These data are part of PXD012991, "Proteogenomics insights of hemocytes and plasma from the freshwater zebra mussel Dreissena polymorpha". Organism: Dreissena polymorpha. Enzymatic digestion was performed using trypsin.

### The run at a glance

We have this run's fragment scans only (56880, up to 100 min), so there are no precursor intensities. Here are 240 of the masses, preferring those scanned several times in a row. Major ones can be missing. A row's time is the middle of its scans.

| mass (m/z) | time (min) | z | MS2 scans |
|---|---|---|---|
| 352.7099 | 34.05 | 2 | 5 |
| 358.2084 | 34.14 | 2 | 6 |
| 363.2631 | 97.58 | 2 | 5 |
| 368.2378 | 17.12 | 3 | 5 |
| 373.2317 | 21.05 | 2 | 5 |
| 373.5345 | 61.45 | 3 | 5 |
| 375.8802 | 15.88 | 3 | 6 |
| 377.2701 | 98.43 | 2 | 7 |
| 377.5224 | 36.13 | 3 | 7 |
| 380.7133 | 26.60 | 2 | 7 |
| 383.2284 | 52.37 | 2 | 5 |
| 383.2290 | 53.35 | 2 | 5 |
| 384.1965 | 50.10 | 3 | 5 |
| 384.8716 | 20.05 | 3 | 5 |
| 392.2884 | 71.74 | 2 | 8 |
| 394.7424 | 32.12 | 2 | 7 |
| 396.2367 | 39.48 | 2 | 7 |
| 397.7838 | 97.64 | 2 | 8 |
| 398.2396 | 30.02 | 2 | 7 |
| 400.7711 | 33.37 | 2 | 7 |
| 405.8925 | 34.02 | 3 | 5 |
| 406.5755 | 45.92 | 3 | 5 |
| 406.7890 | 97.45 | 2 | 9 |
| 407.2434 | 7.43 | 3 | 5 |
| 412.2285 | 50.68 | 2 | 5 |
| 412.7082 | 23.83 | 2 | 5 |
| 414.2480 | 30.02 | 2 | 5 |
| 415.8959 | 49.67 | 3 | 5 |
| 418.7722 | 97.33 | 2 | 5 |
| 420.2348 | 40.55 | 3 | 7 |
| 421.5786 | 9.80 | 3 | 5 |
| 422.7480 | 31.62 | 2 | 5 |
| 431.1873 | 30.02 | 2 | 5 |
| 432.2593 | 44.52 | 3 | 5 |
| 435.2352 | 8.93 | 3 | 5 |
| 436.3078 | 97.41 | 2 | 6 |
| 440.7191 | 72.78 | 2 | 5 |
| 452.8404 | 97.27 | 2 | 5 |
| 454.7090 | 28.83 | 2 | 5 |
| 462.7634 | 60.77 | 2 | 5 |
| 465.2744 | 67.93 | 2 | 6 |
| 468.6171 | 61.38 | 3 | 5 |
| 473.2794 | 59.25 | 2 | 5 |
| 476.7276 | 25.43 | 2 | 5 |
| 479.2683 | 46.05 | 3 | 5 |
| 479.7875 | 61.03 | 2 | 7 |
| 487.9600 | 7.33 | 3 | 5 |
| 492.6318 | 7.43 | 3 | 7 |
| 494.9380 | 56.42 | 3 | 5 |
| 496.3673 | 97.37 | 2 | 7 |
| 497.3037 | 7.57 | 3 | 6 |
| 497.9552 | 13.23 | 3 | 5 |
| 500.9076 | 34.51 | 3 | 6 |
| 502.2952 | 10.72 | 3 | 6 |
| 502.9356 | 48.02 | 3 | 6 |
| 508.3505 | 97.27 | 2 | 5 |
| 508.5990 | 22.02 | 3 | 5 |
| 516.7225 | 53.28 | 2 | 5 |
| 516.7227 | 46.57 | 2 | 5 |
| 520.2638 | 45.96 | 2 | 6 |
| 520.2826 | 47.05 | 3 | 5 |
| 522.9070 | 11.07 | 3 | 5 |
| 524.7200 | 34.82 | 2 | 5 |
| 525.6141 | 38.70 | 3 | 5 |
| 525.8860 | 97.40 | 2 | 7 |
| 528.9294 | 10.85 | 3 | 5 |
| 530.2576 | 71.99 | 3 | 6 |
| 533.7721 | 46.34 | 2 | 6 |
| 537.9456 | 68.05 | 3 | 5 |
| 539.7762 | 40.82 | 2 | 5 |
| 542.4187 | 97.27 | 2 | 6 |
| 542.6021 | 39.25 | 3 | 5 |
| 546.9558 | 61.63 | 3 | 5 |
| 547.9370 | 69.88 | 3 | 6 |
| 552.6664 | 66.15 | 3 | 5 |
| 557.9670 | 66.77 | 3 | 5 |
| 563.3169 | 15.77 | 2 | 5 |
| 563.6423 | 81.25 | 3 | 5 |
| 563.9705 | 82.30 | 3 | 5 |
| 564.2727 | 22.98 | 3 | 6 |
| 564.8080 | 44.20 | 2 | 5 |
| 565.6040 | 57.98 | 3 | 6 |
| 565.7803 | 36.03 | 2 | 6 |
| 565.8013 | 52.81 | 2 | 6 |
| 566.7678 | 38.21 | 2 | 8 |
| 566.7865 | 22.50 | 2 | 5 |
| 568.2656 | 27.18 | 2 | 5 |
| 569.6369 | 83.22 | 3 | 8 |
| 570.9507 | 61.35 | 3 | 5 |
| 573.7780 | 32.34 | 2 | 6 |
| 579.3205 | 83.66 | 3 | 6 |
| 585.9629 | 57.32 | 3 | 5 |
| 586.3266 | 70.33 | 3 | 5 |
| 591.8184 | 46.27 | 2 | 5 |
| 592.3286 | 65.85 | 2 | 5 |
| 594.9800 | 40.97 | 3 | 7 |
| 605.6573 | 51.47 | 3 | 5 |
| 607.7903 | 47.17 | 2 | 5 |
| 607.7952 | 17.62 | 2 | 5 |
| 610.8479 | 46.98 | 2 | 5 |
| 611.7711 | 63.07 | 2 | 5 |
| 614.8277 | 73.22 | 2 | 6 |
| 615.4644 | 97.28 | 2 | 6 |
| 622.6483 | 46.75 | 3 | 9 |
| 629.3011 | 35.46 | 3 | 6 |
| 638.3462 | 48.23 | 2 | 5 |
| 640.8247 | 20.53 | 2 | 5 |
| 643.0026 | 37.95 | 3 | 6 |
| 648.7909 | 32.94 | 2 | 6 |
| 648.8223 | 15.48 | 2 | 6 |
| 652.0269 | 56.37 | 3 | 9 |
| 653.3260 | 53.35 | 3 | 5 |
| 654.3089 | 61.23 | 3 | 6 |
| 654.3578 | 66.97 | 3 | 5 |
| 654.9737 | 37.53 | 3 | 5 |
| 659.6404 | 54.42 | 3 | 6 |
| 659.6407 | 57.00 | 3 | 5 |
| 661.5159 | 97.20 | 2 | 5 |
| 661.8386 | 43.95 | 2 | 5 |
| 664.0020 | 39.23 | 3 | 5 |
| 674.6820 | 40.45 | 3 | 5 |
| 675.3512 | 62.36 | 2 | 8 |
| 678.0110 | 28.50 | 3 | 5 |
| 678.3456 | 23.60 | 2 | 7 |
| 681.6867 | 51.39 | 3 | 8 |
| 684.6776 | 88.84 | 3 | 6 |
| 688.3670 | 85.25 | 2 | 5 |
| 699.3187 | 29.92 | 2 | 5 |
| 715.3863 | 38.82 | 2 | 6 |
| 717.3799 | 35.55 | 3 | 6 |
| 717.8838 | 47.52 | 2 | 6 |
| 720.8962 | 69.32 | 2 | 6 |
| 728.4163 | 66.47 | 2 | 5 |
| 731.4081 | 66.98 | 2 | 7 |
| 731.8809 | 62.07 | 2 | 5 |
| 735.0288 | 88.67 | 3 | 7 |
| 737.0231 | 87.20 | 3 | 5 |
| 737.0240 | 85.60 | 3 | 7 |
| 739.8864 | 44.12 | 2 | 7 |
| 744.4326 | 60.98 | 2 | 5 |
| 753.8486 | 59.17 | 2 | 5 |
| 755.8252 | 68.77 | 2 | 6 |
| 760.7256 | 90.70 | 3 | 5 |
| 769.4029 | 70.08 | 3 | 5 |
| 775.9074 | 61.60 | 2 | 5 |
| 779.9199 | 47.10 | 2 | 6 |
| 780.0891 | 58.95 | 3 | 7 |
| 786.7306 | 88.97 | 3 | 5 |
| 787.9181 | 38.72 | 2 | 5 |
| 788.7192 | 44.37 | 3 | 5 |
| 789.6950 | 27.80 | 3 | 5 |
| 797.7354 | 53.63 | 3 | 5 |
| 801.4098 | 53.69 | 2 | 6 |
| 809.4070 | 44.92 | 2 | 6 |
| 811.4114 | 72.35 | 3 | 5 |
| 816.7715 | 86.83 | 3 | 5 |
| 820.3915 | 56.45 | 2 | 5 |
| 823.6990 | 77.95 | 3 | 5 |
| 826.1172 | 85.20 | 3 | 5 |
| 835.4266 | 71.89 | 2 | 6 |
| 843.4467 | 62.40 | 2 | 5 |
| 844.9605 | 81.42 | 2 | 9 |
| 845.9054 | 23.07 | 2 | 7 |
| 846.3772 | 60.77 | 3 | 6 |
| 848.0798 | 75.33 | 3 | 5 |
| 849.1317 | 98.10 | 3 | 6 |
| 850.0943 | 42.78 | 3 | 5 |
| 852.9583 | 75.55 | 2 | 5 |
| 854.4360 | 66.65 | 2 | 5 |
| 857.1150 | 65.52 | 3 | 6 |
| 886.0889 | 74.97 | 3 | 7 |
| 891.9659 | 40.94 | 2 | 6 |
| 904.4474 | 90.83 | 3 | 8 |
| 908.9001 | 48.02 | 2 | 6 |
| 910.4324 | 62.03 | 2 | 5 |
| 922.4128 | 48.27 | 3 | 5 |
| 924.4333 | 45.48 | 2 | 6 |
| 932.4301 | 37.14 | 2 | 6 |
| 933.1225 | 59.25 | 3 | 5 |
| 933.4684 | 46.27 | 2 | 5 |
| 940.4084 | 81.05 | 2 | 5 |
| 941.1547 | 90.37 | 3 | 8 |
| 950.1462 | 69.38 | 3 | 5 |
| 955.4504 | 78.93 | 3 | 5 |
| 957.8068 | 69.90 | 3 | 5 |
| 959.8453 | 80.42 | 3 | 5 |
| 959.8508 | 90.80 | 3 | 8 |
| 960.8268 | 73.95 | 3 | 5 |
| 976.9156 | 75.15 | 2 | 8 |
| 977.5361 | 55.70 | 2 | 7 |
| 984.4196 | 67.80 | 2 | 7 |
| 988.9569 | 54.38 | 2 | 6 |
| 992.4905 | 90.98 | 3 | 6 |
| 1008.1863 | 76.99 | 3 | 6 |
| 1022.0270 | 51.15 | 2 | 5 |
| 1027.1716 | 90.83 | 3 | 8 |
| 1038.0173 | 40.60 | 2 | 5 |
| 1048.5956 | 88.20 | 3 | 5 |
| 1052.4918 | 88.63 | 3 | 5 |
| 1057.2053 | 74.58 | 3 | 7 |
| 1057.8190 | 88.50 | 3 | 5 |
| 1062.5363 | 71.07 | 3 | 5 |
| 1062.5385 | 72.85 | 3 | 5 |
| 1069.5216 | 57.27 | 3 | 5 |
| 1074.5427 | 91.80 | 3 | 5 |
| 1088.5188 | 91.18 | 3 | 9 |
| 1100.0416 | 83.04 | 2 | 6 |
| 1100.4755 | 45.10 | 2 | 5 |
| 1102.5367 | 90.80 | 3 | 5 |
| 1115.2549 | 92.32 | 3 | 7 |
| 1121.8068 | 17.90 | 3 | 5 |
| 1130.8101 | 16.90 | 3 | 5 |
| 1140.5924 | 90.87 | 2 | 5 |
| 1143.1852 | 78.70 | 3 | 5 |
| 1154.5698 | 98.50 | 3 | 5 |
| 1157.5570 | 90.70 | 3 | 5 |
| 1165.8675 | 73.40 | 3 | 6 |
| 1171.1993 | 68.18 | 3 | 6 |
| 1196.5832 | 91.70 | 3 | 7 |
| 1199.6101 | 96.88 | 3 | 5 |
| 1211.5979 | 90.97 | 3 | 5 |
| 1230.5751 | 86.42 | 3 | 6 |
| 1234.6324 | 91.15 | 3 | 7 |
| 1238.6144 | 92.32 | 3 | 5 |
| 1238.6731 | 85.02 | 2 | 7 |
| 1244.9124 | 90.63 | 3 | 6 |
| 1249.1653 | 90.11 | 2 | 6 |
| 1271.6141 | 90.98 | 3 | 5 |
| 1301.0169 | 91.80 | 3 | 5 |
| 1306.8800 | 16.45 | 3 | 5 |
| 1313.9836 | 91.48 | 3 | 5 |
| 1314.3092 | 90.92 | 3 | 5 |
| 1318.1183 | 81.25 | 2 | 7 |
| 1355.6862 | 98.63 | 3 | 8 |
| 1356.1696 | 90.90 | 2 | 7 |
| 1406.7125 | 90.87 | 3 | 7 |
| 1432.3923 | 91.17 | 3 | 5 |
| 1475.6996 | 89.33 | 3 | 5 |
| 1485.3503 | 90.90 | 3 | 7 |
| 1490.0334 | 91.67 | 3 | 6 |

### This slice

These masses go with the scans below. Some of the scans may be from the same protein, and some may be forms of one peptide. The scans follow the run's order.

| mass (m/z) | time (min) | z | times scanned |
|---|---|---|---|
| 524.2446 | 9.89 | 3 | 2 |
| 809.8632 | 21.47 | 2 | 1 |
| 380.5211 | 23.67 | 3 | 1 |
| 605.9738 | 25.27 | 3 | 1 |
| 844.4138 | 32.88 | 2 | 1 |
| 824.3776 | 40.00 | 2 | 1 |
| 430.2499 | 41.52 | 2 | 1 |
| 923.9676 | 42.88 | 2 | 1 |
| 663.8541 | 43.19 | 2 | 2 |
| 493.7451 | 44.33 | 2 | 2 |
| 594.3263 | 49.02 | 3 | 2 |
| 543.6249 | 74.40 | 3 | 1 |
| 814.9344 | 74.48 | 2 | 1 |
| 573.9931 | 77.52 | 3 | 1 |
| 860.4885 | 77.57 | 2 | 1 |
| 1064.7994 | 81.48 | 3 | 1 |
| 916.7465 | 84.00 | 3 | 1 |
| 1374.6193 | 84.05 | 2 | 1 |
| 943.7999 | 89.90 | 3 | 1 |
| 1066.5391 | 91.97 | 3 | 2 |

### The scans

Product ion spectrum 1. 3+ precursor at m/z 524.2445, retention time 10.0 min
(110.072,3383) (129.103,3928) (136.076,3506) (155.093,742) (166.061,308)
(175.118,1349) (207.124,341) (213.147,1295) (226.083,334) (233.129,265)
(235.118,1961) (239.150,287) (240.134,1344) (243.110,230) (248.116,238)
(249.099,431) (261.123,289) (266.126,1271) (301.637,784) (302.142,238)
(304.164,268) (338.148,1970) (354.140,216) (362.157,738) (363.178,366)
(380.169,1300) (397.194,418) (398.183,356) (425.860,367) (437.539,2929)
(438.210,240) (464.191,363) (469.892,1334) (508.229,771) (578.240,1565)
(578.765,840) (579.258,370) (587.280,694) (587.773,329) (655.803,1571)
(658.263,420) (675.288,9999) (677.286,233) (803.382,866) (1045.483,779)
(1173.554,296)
Peak annotations: 175.118: y1 | 304.164: y2 | 464.191: y3 | 578.240: y4 | 675.288: y5 | 338.148: y5++ | 803.382: y6 | 1045.483: y8 | 1173.554: y9 | 587.280: y9++ | 655.803: y10++ | 437.539: y10+++ | 469.892: y11+++ | 261.123: b2 | 398.183: b3 | 658.263: y5-NH3 | 578.765: y9-NH3++ | 243.110: b2-H2O | 380.169: b3-H2O | 508.229: b4-H2O | 233.129: a2 | 207.124: int PH-CO | 235.118: int PH | 266.126: int HQ | 363.178: int PHQ | 110.072: immonium H | 136.076: immonium Y
Best hit: YPHQNQKPNC[+57.0215]ER [99%]

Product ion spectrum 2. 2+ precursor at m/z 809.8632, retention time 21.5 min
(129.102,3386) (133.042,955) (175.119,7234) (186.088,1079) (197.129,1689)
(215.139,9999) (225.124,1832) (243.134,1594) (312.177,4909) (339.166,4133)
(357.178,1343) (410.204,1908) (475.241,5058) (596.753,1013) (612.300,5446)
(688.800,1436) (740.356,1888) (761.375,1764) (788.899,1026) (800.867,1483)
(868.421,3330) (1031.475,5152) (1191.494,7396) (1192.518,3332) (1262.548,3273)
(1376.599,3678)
Peak annotations: 175.119: y1 | 312.177: y2 | 475.241: y3 | 612.300: y4 | 740.356: y5 | 868.421: y6 | 1031.475: y7 | 1262.548: y9 | 1376.599: y10 | 688.800: y10++ | 243.134: b2 | 357.178: b3 | 225.124: b2-H2O | 339.166: b3-H2O | 410.204: b4-H2O | 215.139: a2 | 800.867: parent-H2O++ | 186.088: int NA | 133.042: immonium C(cam)
Best hit: EINAC[+57.0215]YQQHYHR [99%]

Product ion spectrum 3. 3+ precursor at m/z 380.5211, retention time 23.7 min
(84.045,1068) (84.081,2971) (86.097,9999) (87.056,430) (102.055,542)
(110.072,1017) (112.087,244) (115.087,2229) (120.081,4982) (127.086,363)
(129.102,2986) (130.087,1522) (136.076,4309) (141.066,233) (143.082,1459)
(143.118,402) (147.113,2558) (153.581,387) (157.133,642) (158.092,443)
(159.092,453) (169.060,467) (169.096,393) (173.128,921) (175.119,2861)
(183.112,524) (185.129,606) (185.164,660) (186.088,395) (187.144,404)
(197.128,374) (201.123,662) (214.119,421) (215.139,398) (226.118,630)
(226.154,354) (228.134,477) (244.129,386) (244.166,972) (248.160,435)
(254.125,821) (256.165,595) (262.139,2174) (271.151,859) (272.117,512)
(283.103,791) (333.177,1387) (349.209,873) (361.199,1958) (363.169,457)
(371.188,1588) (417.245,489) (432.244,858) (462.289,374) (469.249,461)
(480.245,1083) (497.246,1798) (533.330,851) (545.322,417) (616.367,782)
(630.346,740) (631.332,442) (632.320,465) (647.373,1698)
Peak annotations: 147.113: y1 | 262.139: y2 | 333.177: y3 | 480.245: y4 | 271.151: b2 | 497.246: b4 | 129.102: y1-H2O | 130.087: y1-NH3 | 244.129: y2-H2O | 254.125: b2-NH3 | 87.056: a1 | 469.249: a4 | 84.045: immonium E-H2O | 84.081: immonium K-NH3 | 102.055: immonium E | 112.087: immonium R-NH3 | 120.081: immonium F | 136.076: immonium Y
Best hit: NRPEYFADK [99%]

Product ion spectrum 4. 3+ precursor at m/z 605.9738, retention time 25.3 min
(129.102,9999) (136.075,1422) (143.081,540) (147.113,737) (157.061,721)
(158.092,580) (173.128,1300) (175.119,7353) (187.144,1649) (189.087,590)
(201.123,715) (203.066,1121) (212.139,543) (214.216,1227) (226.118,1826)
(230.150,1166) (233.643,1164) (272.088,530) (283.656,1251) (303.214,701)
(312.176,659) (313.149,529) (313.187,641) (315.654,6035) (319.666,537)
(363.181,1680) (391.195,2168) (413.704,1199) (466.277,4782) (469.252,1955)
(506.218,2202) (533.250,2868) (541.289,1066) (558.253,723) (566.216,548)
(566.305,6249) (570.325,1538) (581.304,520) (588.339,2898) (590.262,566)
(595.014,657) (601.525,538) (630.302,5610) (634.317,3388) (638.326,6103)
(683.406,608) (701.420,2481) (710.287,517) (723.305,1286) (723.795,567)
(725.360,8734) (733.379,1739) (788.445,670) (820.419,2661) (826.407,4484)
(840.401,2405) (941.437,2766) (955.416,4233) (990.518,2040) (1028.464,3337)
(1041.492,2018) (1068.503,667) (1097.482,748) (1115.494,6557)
Peak annotations: 175.119: y1 | 303.214: y2 | 466.277: y3 | 233.643: y3++ | 581.304: y4 | 638.326: y5 | 319.666: y5++ | 725.360: y6 | 363.181: y6++ | 826.407: y7 | 413.704: y7++ | 941.437: y8 | 1028.464: y9 | 1115.494: y10 | 558.253: y10++ | 230.150: b2 | 588.339: b6 | 701.420: b7 | 788.445: b8 | 990.518: b10 | 158.092: y1-NH3 | 506.218: y9-NH3++ | 1097.482: y10-H2O | 212.139: b2-H2O | 570.325: b6-H2O | 683.406: b7-H2O | 173.128: int SI-CO | 189.087: int TS | 201.123: int SI | 203.066: int SD | 136.075: immonium Y
Best hit: KTLGTSISSDTSGDYKR [99%]

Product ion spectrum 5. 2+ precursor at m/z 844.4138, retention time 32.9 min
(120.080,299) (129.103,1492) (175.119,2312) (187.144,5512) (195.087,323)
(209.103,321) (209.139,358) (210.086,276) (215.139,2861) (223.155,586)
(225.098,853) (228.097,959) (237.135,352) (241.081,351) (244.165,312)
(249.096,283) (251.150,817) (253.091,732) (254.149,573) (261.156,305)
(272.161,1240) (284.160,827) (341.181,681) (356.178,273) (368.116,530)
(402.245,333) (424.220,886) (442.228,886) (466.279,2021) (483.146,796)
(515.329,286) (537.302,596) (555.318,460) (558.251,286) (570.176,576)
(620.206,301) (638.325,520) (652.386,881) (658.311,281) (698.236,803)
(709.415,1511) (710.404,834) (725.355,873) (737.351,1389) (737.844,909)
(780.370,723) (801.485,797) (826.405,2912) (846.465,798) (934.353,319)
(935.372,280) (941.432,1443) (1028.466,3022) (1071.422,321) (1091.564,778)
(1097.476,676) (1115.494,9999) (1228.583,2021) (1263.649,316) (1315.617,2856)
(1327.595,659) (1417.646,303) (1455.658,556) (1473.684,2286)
Compared with scan 4, this peptide measures about 128.09 Da lighter. Recurring here: scan 4's y3, y5, y6, y7, y8, y9, y10 and y10++.
Peak annotations: 175.119: y1 | 466.279: y3 | 638.325: y5 | 725.355: y6 | 826.405: y7 | 941.432: y8 | 1028.466: y9 | 1115.494: y10 | 558.251: y10++ | 1228.583: y11 | 1315.617: y12 | 658.311: y12++ | 1473.684: y14 | 737.351: y14++ | 215.139: b2 | 272.161: b3 | 254.149: b3-H2O | 442.228: b5-H2O | 555.318: b6-H2O | 187.144: a2 | 244.165: a3
Best hit: TLGTSISSDTSGDYKR [99%]

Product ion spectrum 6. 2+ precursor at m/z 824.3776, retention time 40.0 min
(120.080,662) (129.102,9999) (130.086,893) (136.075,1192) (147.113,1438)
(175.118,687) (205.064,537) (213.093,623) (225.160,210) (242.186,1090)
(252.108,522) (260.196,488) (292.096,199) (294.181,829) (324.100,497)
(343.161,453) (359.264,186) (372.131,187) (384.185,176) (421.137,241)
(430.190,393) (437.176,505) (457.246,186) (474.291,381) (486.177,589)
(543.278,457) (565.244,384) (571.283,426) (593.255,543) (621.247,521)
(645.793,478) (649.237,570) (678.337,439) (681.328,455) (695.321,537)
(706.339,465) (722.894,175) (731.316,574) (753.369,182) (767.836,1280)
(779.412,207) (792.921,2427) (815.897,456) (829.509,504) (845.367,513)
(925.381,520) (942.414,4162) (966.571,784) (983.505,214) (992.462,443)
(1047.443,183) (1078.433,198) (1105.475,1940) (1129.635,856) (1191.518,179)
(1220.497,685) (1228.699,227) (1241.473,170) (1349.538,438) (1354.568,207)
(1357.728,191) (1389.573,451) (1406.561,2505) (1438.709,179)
Peak annotations: 147.113: y1 | 294.181: y2 | 457.246: y3 | 571.283: y4 | 731.316: y5 | 845.367: y6 | 942.414: y7 | 1105.475: y8 | 1220.497: y9 | 1349.538: y10 | 1406.561: y11 | 767.836: y12++ | 242.186: b2 | 543.278: b5 | 706.339: b6 | 1191.518: b10 | 1354.568: b11 | 129.102: y1-H2O | 130.086: y1-NH3 | 925.381: y7-NH3 | 225.160: b2-NH3 | 372.131: int PNC[+57.0215] | 430.190: int KGED | 486.177: int PNC[+57.0215]N | 649.237: int PNC[+57.0215]NY | 120.080: immonium F | 136.075: immonium Y
Best hit: IKGEDYPNC[+57.0215]NYFK [99%]
Likely interfering peptide: M[+15.9949]GSEVYHNLKDVIK (2+), giving 205.064: b2 | 260.196: y2 | 292.096: b3 | 359.264: y3 | 421.137: b4 | 474.291: y4 | 829.509: y7 | 966.571: y8 | 1129.635: y9 | 1228.699: y10

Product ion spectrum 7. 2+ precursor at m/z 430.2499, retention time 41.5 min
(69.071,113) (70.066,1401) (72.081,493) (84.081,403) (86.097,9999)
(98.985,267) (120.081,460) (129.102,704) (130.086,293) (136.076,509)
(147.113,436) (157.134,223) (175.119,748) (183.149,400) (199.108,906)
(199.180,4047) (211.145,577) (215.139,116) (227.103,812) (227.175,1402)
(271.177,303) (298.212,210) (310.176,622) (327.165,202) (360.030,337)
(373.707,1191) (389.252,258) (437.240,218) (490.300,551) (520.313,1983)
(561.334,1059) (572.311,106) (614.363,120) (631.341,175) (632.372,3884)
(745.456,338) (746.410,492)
Peak annotations: 147.113: y1 | 310.176: y2 | 520.313: y4 | 746.410: y6 | 373.707: y6++ | 211.145: b2 | 437.240: b4 | 129.102: y1-H2O | 130.086: y1-NH3 | 631.341: y5-H2O | 183.149: a2 | 199.108: int PE-CO | 227.103: int PE | 70.066: immonium P | 84.081: immonium K-NH3 | 86.097: immonium L/I | 136.076: immonium Y
Best hit: IPEPLYK [99%]

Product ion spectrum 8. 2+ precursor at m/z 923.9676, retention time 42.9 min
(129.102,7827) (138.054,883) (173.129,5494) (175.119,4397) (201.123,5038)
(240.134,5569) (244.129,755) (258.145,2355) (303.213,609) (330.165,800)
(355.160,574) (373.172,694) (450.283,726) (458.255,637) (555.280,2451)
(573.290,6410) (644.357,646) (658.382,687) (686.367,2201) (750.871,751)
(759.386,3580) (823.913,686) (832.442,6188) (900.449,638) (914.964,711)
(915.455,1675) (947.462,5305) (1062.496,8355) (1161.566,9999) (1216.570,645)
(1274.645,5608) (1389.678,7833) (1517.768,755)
Peak annotations: 175.119: y1 | 303.213: y2 | 450.283: y3 | 644.357: y5 | 832.442: y7 | 947.462: y8 | 1062.496: y9 | 1161.566: y10 | 1274.645: y11 | 1389.678: y12 | 1517.768: y13 | 759.386: y13++ | 823.913: y14++ | 201.123: b2 | 330.165: b3 | 458.255: b4 | 573.290: b5 | 686.367: b6 | 750.871: y13-NH3++ | 555.280: b5-H2O | 173.129: a2 | 914.964: parent-H2O++ | 915.455: parent-NH3++ | 240.134: int EK-H2O | 244.129: int KD | 258.145: int EK | 355.160: int EKD-H2O | 373.172: int EKD
Best hit: SLEKDIVDDTSGHFKR [99%]

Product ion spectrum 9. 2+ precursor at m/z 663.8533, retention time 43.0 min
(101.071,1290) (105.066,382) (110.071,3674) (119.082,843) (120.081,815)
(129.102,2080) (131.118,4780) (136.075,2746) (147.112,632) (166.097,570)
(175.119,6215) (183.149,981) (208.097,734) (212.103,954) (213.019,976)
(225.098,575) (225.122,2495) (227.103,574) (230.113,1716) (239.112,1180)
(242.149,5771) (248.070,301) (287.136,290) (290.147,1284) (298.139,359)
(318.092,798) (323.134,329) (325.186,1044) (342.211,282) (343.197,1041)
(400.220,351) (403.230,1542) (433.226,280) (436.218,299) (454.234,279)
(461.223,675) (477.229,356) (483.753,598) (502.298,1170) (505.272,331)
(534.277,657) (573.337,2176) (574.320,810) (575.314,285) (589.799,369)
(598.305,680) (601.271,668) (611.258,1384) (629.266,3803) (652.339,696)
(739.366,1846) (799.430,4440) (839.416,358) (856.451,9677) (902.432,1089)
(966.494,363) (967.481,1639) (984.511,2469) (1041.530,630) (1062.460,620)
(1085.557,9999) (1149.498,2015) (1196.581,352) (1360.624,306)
Peak annotations: 175.119: y1 | 290.147: y2 | 403.230: y3 | 502.298: y4 | 573.337: y5 | 799.430: y7 | 400.220: y7++ | 856.451: y8 | 984.511: y9 | 1085.557: y10 | 242.149: b2 | 343.197: b3 | 966.494: y9-H2O | 967.481: y9-NH3 | 483.753: y9-H2O++ | 534.277: y10-H2O++ | 1196.581: y11-NH3 | 598.305: y11-H2O++ | 225.122: b2-NH3 | 325.186: b3-H2O | 212.103: int QT-H2O | 227.103: int PE | 230.113: int QT | 287.136: int TQG | 298.139: int PEA | 101.071: immonium Q
Best hit: LQTQGPEAVIDR [99%]

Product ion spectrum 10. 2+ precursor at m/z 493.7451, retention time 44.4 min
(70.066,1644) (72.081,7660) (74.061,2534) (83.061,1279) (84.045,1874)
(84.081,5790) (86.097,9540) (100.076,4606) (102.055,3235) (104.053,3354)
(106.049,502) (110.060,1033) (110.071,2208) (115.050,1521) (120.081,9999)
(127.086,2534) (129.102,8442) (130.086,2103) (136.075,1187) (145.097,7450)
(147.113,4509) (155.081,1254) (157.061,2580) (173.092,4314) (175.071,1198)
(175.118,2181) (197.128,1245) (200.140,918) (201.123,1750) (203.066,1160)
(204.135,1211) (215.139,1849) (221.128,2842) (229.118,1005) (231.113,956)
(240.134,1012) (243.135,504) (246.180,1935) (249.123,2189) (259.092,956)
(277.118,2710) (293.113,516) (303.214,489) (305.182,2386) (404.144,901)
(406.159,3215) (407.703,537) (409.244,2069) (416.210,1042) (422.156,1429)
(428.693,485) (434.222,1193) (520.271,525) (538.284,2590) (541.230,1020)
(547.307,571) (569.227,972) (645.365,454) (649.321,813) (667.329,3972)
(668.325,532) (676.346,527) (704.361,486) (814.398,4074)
Peak annotations: 147.113: y1 | 246.180: y2 | 409.244: y3 | 538.284: y4 | 667.329: y5 | 814.398: y6 | 407.703: y6++ | 173.092: b2 | 129.102: y1-H2O | 130.086: y1-NH3 | 520.271: y4-H2O | 649.321: y5-H2O | 155.081: b2-H2O | 145.097: a2 | 404.144: int EEY-H2O | 406.159: int FEE | 422.156: int EEY | 569.227: int FEEY | 72.081: immonium V | 74.061: immonium T | 84.045: immonium E-H2O | 84.081: immonium K-NH3 | 102.055: immonium E | 120.081: immonium F | 136.075: immonium Y
Best hit: ATFEEYVK [99%]

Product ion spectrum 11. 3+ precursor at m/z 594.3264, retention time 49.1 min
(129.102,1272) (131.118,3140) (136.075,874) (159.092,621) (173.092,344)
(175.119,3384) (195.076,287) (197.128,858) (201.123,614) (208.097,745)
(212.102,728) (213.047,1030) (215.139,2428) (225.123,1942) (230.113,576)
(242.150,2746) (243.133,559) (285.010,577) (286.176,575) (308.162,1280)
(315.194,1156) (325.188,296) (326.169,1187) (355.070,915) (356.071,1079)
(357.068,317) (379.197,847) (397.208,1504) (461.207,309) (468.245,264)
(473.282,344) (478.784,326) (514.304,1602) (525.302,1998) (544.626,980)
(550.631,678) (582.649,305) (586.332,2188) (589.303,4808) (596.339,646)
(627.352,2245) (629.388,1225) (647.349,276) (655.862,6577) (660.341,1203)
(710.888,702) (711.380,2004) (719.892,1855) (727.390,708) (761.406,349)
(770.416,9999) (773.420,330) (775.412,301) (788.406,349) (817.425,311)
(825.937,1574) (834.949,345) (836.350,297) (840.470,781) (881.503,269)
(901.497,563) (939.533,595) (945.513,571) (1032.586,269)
Compared with scan 9, this peptide measures about 454.27 Da heavier. Shared peaks include that scan's b2 and y1. Shifted by that mass, divided by the ion's charge: that scan's y7++ to 627.352 (y11++ here).
Peak annotations: 175.119: y1 | 473.282: y4 | 629.388: y5 | 315.194: y5++ | 478.784: y8++ | 514.304: y9++ | 627.352: y11++ | 655.862: y12++ | 719.892: y13++ | 770.416: y14++ | 242.150: b2 | 727.390: y6-NH3 | 840.470: y7-NH3 | 939.533: y8-NH3 | 647.349: y12-NH3++ | 710.888: y13-H2O++ | 711.380: y13-NH3++ | 761.406: y14-H2O++ | 825.937: y15-NH3++ | 225.123: b2-NH3 | 325.188: b3-H2O | 326.169: b3-NH3 | 212.102: int QT-H2O | 230.113: int QT | 397.208: int PEAV
Best hit: LQTQGPEAVIDRNLAR [99%]
Likely interfering peptide: EITALAPPTM[+15.9949]K (2+), giving 243.133: b2 | 589.303: y5 | 660.341: y6 | 773.420: y7 | 945.513: y9

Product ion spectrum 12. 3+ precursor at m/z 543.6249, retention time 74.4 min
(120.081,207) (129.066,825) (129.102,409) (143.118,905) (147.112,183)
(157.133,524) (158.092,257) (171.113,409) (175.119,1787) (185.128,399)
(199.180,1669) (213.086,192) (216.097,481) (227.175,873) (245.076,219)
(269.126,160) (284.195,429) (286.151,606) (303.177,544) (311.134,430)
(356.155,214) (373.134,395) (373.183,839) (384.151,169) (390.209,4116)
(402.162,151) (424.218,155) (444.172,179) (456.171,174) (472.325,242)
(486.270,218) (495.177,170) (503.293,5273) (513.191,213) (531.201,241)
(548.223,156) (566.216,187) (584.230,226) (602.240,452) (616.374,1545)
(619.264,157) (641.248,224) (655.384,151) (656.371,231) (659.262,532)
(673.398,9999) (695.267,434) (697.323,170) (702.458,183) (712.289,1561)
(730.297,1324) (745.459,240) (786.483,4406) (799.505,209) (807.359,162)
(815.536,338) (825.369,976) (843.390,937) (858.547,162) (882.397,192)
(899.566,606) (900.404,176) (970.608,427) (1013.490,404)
Peak annotations: 175.119: y1 | 303.177: y2 | 390.209: y3 | 503.293: y4 | 616.374: y5 | 673.398: y6 | 786.483: y7 | 899.566: y8 | 970.608: y9 | 129.066: b2 | 402.162: b5 | 531.201: b6 | 659.262: b7 | 730.297: b8 | 843.390: b9 | 1013.490: b11 | 286.151: y2-NH3 | 373.183: y3-NH3 | 486.270: y4-NH3 | 655.384: y6-H2O | 656.371: y6-NH3 | 269.126: b4-H2O | 384.151: b5-H2O | 513.191: b6-H2O | 641.248: b7-H2O | 712.289: b8-H2O | 825.369: b9-H2O | 158.092: a3 | 143.118: int IG-CO | 157.133: int AI-CO | 171.113: int IG | 185.128: int AI | 199.180: int II-CO | 216.097: int SQ | 227.175: int II | 245.076: int DE | 284.195: int IIG | 373.134: int DEQ | 444.172: int DEQA
Best hit: GAGTDEQAIIGIISQR [99%]

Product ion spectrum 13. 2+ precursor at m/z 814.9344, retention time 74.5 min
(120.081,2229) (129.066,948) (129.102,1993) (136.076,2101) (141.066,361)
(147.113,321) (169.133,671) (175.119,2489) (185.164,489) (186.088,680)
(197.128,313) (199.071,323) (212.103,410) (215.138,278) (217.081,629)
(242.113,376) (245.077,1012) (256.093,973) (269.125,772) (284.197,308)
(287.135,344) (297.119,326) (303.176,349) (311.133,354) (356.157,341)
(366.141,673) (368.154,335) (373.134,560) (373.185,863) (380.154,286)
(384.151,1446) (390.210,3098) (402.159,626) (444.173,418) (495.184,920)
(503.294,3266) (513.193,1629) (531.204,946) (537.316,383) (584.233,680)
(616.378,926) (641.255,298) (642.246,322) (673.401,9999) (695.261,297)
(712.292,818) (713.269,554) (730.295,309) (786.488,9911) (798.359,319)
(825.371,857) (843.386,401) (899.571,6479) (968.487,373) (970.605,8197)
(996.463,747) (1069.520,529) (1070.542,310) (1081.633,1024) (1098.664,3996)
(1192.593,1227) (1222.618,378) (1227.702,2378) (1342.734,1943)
The same neutral mass as scan 12, in a different charge state and at about the same time. Recurring here: that scan's y2, y3, y4, y5, y6, y7, y8 and y9.
Peak annotations: 175.119: y1 | 303.176: y2 | 390.210: y3 | 503.294: y4 | 616.378: y5 | 673.401: y6 | 786.488: y7 | 899.571: y8 | 970.605: y9 | 1098.664: y10 | 1227.702: y11 | 1342.734: y12 | 129.066: b2 | 186.088: b3 | 287.135: b4 | 402.159: b5 | 531.204: b6 | 730.295: b8 | 843.386: b9 | 373.185: y3-NH3 | 1081.633: y10-NH3 | 269.125: b4-H2O | 384.151: b5-H2O | 513.193: b6-H2O | 641.255: b7-H2O | 712.292: b8-H2O | 713.269: b8-NH3 | 825.371: b9-H2O | 996.463: b11-NH3 | 199.071: int TD-H2O | 217.081: int TD | 245.077: int DE | 284.197: int IIG | 373.134: int DEQ | 444.173: int DEQA
Best hit: GAGTDEQAIIGIISQR [99%]

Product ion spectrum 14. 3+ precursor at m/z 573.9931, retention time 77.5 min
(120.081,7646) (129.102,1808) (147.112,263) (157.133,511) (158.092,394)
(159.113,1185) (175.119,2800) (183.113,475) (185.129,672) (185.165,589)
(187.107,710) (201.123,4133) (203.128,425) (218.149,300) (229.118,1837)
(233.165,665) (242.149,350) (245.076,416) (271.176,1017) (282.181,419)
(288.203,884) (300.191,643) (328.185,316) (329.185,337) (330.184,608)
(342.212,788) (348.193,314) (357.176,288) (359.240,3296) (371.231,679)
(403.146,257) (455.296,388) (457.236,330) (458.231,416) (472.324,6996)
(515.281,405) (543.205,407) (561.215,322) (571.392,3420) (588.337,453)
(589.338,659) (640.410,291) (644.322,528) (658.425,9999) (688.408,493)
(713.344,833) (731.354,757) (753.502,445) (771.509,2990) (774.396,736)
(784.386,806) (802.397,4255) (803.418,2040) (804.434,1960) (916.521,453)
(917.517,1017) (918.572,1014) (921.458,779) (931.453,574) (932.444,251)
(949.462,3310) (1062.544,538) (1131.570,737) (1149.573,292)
Peak annotations: 175.119: y1 | 288.203: y2 | 359.240: y3 | 472.324: y4 | 571.392: y5 | 658.425: y6 | 771.509: y7 | 918.572: y8 | 515.281: b5 | 644.322: b6 | 731.354: b7 | 802.397: b8 | 949.462: b9 | 1062.544: b10 | 1149.573: b11 | 158.092: y1-NH3 | 271.176: y2-NH3 | 342.212: y3-NH3 | 455.296: y4-NH3 | 640.410: y6-H2O | 753.502: y7-H2O | 282.181: b3-NH3 | 713.344: b7-H2O | 357.176: b7-H2O++ | 784.386: b8-H2O | 931.453: b9-H2O | 932.444: b9-NH3 | 1131.570: b11-H2O | 774.396: a8 | 157.133: int LA-CO | 159.113: int SV-CO | 183.113: int LS-H2O | 185.129: int LA | 187.107: int SV | 201.123: int LS | 245.076: int DE | 300.191: int LSV | 330.184: int FLS-H2O | 348.193: int FLS | 371.231: int SVLA | 403.146: int GTDE | 120.081: immonium F
Best hit: KLGTDESAFLSVLAIR [99%]

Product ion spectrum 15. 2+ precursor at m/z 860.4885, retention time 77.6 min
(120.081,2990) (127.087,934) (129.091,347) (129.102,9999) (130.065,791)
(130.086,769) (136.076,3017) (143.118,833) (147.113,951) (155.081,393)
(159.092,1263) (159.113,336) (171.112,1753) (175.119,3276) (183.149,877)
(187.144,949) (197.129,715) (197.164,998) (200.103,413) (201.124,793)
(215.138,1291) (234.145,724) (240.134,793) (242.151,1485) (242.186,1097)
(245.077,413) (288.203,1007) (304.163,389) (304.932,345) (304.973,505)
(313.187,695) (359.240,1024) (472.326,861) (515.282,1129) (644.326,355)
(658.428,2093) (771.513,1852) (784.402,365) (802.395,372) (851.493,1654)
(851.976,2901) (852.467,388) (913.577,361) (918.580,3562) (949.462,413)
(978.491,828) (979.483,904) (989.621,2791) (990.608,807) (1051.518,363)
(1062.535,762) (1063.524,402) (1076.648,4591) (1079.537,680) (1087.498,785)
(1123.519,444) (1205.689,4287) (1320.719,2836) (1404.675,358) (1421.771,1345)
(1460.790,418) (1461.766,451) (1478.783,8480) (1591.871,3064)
Same neutral mass as scan 14, in a different charge state and at about the same time. Recurring here: scan 14's b9, y1, y2, y3, y4, y6, y7 and y8.
Peak annotations: 175.119: y1 | 288.203: y2 | 359.240: y3 | 472.326: y4 | 658.428: y6 | 771.513: y7 | 918.580: y8 | 989.621: y9 | 1076.648: y10 | 1205.689: y11 | 1320.719: y12 | 1421.771: y13 | 1478.783: y14 | 1591.871: y15 | 242.186: b2 | 515.282: b5 | 644.326: b6 | 802.395: b8 | 949.462: b9 | 1461.766: y14-NH3 | 851.976: parent-NH3++ | 143.118: int LG-CO | 171.112: int LG | 201.124: int LS | 245.077: int DE | 120.081: immonium F
Best hit: KLGTDESAFLSVLAIR [99%]

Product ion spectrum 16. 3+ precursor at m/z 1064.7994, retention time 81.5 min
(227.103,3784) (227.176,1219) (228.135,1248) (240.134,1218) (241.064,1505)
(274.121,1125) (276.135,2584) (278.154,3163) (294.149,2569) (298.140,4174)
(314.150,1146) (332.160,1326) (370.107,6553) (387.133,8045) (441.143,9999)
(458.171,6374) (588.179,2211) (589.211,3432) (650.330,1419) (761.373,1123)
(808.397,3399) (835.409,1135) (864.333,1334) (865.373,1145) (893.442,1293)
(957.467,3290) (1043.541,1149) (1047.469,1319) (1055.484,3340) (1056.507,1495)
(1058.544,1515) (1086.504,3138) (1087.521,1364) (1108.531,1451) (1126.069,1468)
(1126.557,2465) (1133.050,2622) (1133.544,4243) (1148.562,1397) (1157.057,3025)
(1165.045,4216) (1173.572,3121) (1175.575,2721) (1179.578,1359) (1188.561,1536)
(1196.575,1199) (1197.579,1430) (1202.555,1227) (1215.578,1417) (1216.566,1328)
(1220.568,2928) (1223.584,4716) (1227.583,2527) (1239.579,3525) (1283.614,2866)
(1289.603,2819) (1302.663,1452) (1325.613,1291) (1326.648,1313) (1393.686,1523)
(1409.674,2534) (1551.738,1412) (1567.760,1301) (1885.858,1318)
Peak annotations: no assignments
Best hit: unknown

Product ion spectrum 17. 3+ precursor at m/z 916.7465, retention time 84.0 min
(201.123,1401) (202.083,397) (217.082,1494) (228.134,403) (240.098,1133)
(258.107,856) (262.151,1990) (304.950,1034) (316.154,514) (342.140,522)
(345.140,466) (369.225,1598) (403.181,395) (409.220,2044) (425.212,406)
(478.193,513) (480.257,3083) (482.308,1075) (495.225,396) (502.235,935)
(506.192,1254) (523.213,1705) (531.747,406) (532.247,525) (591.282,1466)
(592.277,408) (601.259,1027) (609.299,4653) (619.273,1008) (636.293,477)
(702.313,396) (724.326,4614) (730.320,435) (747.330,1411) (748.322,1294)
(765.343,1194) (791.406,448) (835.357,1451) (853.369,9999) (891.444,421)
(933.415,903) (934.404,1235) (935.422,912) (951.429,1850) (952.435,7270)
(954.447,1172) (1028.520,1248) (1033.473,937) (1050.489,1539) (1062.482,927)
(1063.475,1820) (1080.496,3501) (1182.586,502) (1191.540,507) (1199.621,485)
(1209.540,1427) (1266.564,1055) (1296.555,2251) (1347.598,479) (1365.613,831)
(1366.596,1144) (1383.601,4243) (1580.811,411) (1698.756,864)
Peak annotations: 262.151: y2 | 409.220: y3 | 480.257: y4 | 609.299: y5 | 724.326: y6 | 853.369: y7 | 952.435: y8 | 1080.496: y9 | 1209.540: y10 | 1383.601: y12 | 1698.756: y15 | 523.213: b5 | 636.293: b6 | 765.343: b7 | 951.429: b8 | 1050.489: b9 | 1266.564: b11 | 591.282: y5-H2O | 592.277: y5-NH3 | 835.357: y7-H2O | 1062.482: y9-H2O | 1063.475: y9-NH3 | 531.747: y9-H2O++ | 1191.540: y10-H2O | 342.140: b4-H2O | 506.192: b5-NH3 | 619.273: b6-NH3 | 747.330: b7-H2O | 748.322: b7-NH3 | 933.415: b8-H2O | 1033.473: b9-NH3 | 201.123: int VT | 217.082: int TD | 228.134: int QV | 240.098: int EQ-H2O | 258.107: int EQ | 345.140: int SEQ | 403.181: int TDVS | 532.247: y9-H2O++ isotope
Best hit: SGTNYLEWVTDVSSEQVEDEAFSR [99%]

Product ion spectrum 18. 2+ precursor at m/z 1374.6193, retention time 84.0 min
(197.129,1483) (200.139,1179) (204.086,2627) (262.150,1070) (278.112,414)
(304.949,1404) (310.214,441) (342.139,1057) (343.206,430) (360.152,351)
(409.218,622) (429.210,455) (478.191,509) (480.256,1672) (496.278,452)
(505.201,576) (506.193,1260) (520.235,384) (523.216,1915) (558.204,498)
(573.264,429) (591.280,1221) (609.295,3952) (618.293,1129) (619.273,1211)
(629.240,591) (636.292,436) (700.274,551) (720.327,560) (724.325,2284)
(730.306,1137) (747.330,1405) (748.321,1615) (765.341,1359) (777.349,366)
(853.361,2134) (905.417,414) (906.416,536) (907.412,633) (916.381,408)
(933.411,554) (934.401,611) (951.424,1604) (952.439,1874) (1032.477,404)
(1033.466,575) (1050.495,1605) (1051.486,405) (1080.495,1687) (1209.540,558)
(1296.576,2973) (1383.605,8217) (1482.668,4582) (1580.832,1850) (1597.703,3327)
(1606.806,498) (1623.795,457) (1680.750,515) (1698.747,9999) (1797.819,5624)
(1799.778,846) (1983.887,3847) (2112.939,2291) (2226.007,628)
The same neutral mass as scan 17, in a different charge state and at about the same time. Shared peaks include scan 17's y5, y6, y7, y8, y9, y10, y12 and y15.
Peak annotations: 262.150: y2 | 409.218: y3 | 480.256: y4 | 609.295: y5 | 724.325: y6 | 853.361: y7 | 952.439: y8 | 1080.495: y9 | 1209.540: y10 | 1296.576: y11 | 1383.605: y12 | 1482.668: y13 | 1597.703: y14 | 1698.747: y15 | 1797.819: y16 | 1983.887: y17 | 2112.939: y18 | 2226.007: y19 | 360.152: b4 | 523.216: b5 | 636.292: b6 | 765.341: b7 | 951.424: b8 | 1050.495: b9 | 591.280: y5-H2O | 1680.750: y15-H2O | 342.139: b4-H2O | 505.201: b5-H2O | 506.193: b5-NH3 | 618.293: b6-H2O | 619.273: b6-NH3 | 747.330: b7-H2O | 748.321: b7-NH3 | 933.411: b8-H2O | 934.401: b8-NH3 | 1032.477: b9-H2O | 1033.466: b9-NH3 | 278.112: int NY | 429.210: int LEW
Best hit: SGTNYLEWVTDVSSEQVEDEAFSR [99%]

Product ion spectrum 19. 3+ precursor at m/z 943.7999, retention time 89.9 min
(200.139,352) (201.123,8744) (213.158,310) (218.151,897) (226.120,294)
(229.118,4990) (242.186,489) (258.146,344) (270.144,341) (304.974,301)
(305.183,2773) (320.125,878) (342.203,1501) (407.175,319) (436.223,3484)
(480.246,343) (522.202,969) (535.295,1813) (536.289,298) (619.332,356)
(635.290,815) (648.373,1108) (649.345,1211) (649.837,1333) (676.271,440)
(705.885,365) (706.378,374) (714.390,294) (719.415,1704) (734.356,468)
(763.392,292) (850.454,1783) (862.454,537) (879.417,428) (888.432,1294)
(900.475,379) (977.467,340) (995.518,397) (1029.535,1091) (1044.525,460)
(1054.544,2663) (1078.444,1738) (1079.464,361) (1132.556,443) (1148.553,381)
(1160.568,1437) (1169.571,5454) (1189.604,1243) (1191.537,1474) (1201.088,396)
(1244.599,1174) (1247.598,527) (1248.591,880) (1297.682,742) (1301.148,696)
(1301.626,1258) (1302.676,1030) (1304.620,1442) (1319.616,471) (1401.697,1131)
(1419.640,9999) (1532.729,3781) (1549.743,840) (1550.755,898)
Peak annotations: 218.151: y2 | 305.183: y3 | 436.223: y4 | 535.295: y5 | 648.373: y6 | 719.415: y7 | 850.454: y8 | 1054.544: y10 | 1169.571: y11 | 1297.682: y12 | 649.345: y12++ | 705.885: y13++ | 763.392: y14++ | 1201.088: y22++ | 1244.599: y23++ | 1301.148: y24++ | 229.118: b2 | 342.203: b3 | 900.475: b8 | 1029.535: b9 | 1160.568: b10 | 1247.598: b11 | 1304.620: b12 | 1419.640: b13 | 1532.729: b14 | 888.432: b16++ | 200.139: y2-H2O | 1148.553: y21-H2O++ | 879.417: b16-H2O++ | 201.123: a2 | 213.158: int LV | 242.186: int LK | 320.125: int DGF | 407.175: int GFMA
Best hit: DILSSIDREMSGDLKDGFMALVMSAK [99%]

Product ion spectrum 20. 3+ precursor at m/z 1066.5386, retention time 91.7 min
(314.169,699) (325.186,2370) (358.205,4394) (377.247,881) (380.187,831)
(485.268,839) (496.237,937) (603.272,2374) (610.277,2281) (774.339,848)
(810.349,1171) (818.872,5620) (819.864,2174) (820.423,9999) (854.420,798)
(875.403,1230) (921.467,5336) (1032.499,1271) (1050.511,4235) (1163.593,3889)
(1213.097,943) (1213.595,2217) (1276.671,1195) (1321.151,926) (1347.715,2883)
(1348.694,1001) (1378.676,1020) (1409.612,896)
Peak annotations: no assignments
Best hit: unidentified

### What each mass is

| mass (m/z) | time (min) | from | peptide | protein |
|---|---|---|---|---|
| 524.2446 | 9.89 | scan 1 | YPHQNQKPNC[+57.0215]ER | Uncharacterized protein (A0A9D4HFJ8) |
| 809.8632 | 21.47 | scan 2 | EINAC[+57.0215]YQQHYHR | Annexin (A0A9D4RP24) |
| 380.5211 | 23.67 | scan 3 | NRPEYFADK | Annexin (A0A9D4RP24) |
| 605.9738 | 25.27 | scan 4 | KTLGTSISSDTSGDYKR | Annexin (A0A9D4RP24) |
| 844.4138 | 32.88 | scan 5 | TLGTSISSDTSGDYKR | Annexin (A0A9D4RP24) |
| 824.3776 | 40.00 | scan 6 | IKGEDYPNC[+57.0215]NYFK | Uncharacterized protein (A0A9D4HFJ8) |
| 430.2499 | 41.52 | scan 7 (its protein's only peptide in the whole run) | IPEPLYK | Uncharacterized protein (A0A9D4RKM5) (rests on one peptide) |
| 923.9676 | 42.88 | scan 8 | SLEKDIVDDTSGHFKR | Annexin (A0A9D4RP24) |
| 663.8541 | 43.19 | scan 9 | LQTQGPEAVIDR | Annexin (A0A9D4RP24) |
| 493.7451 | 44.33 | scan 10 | ATFEEYVK | Annexin (A0A9D4RP24) |
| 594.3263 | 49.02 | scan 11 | LQTQGPEAVIDRNLAR | Annexin (A0A9D4RP24) |
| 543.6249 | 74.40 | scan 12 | GAGTDEQAIIGIISQR | Annexin (A0A9D4RP24) |
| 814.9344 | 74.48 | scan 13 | GAGTDEQAIIGIISQR | Annexin (A0A9D4RP24) |
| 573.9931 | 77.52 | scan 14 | KLGTDESAFLSVLAIR | Annexin (A0A9D4RP24) |
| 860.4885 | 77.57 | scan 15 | KLGTDESAFLSVLAIR | Annexin (A0A9D4RP24) |
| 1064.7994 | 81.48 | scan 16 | not assigned | - |
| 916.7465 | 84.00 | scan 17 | SGTNYLEWVTDVSSEQVEDEAFSR | Uncharacterized protein (A0A9D4HFJ8) |
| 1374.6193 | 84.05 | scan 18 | SGTNYLEWVTDVSSEQVEDEAFSR | Uncharacterized protein (A0A9D4HFJ8) |
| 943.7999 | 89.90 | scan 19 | DILSSIDREMSGDLKDGFMALVMSAK | Annexin (A0A9D4RP24) |
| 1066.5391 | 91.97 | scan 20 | not assigned | - |

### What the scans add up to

- Scans 1, 6, 17 and 18: 3 peptides of Uncharacterized protein (DPMN_060103, A0A9D4HFJ8). These scans cover residues 45-68, 84-95 and 106-118 of its 148 residues.
- Scans 2, 3, 4, 5, 8, 9, 10, 11, 12, 13, 14, 15 and 19: 11 peptides of Annexin (DPMN_036687, A0A9D4RP24). These scans cover residues 29-44, 123-150, 171-186, 199-214, 221-228, 233-267 and 307-323 of its 331 residues.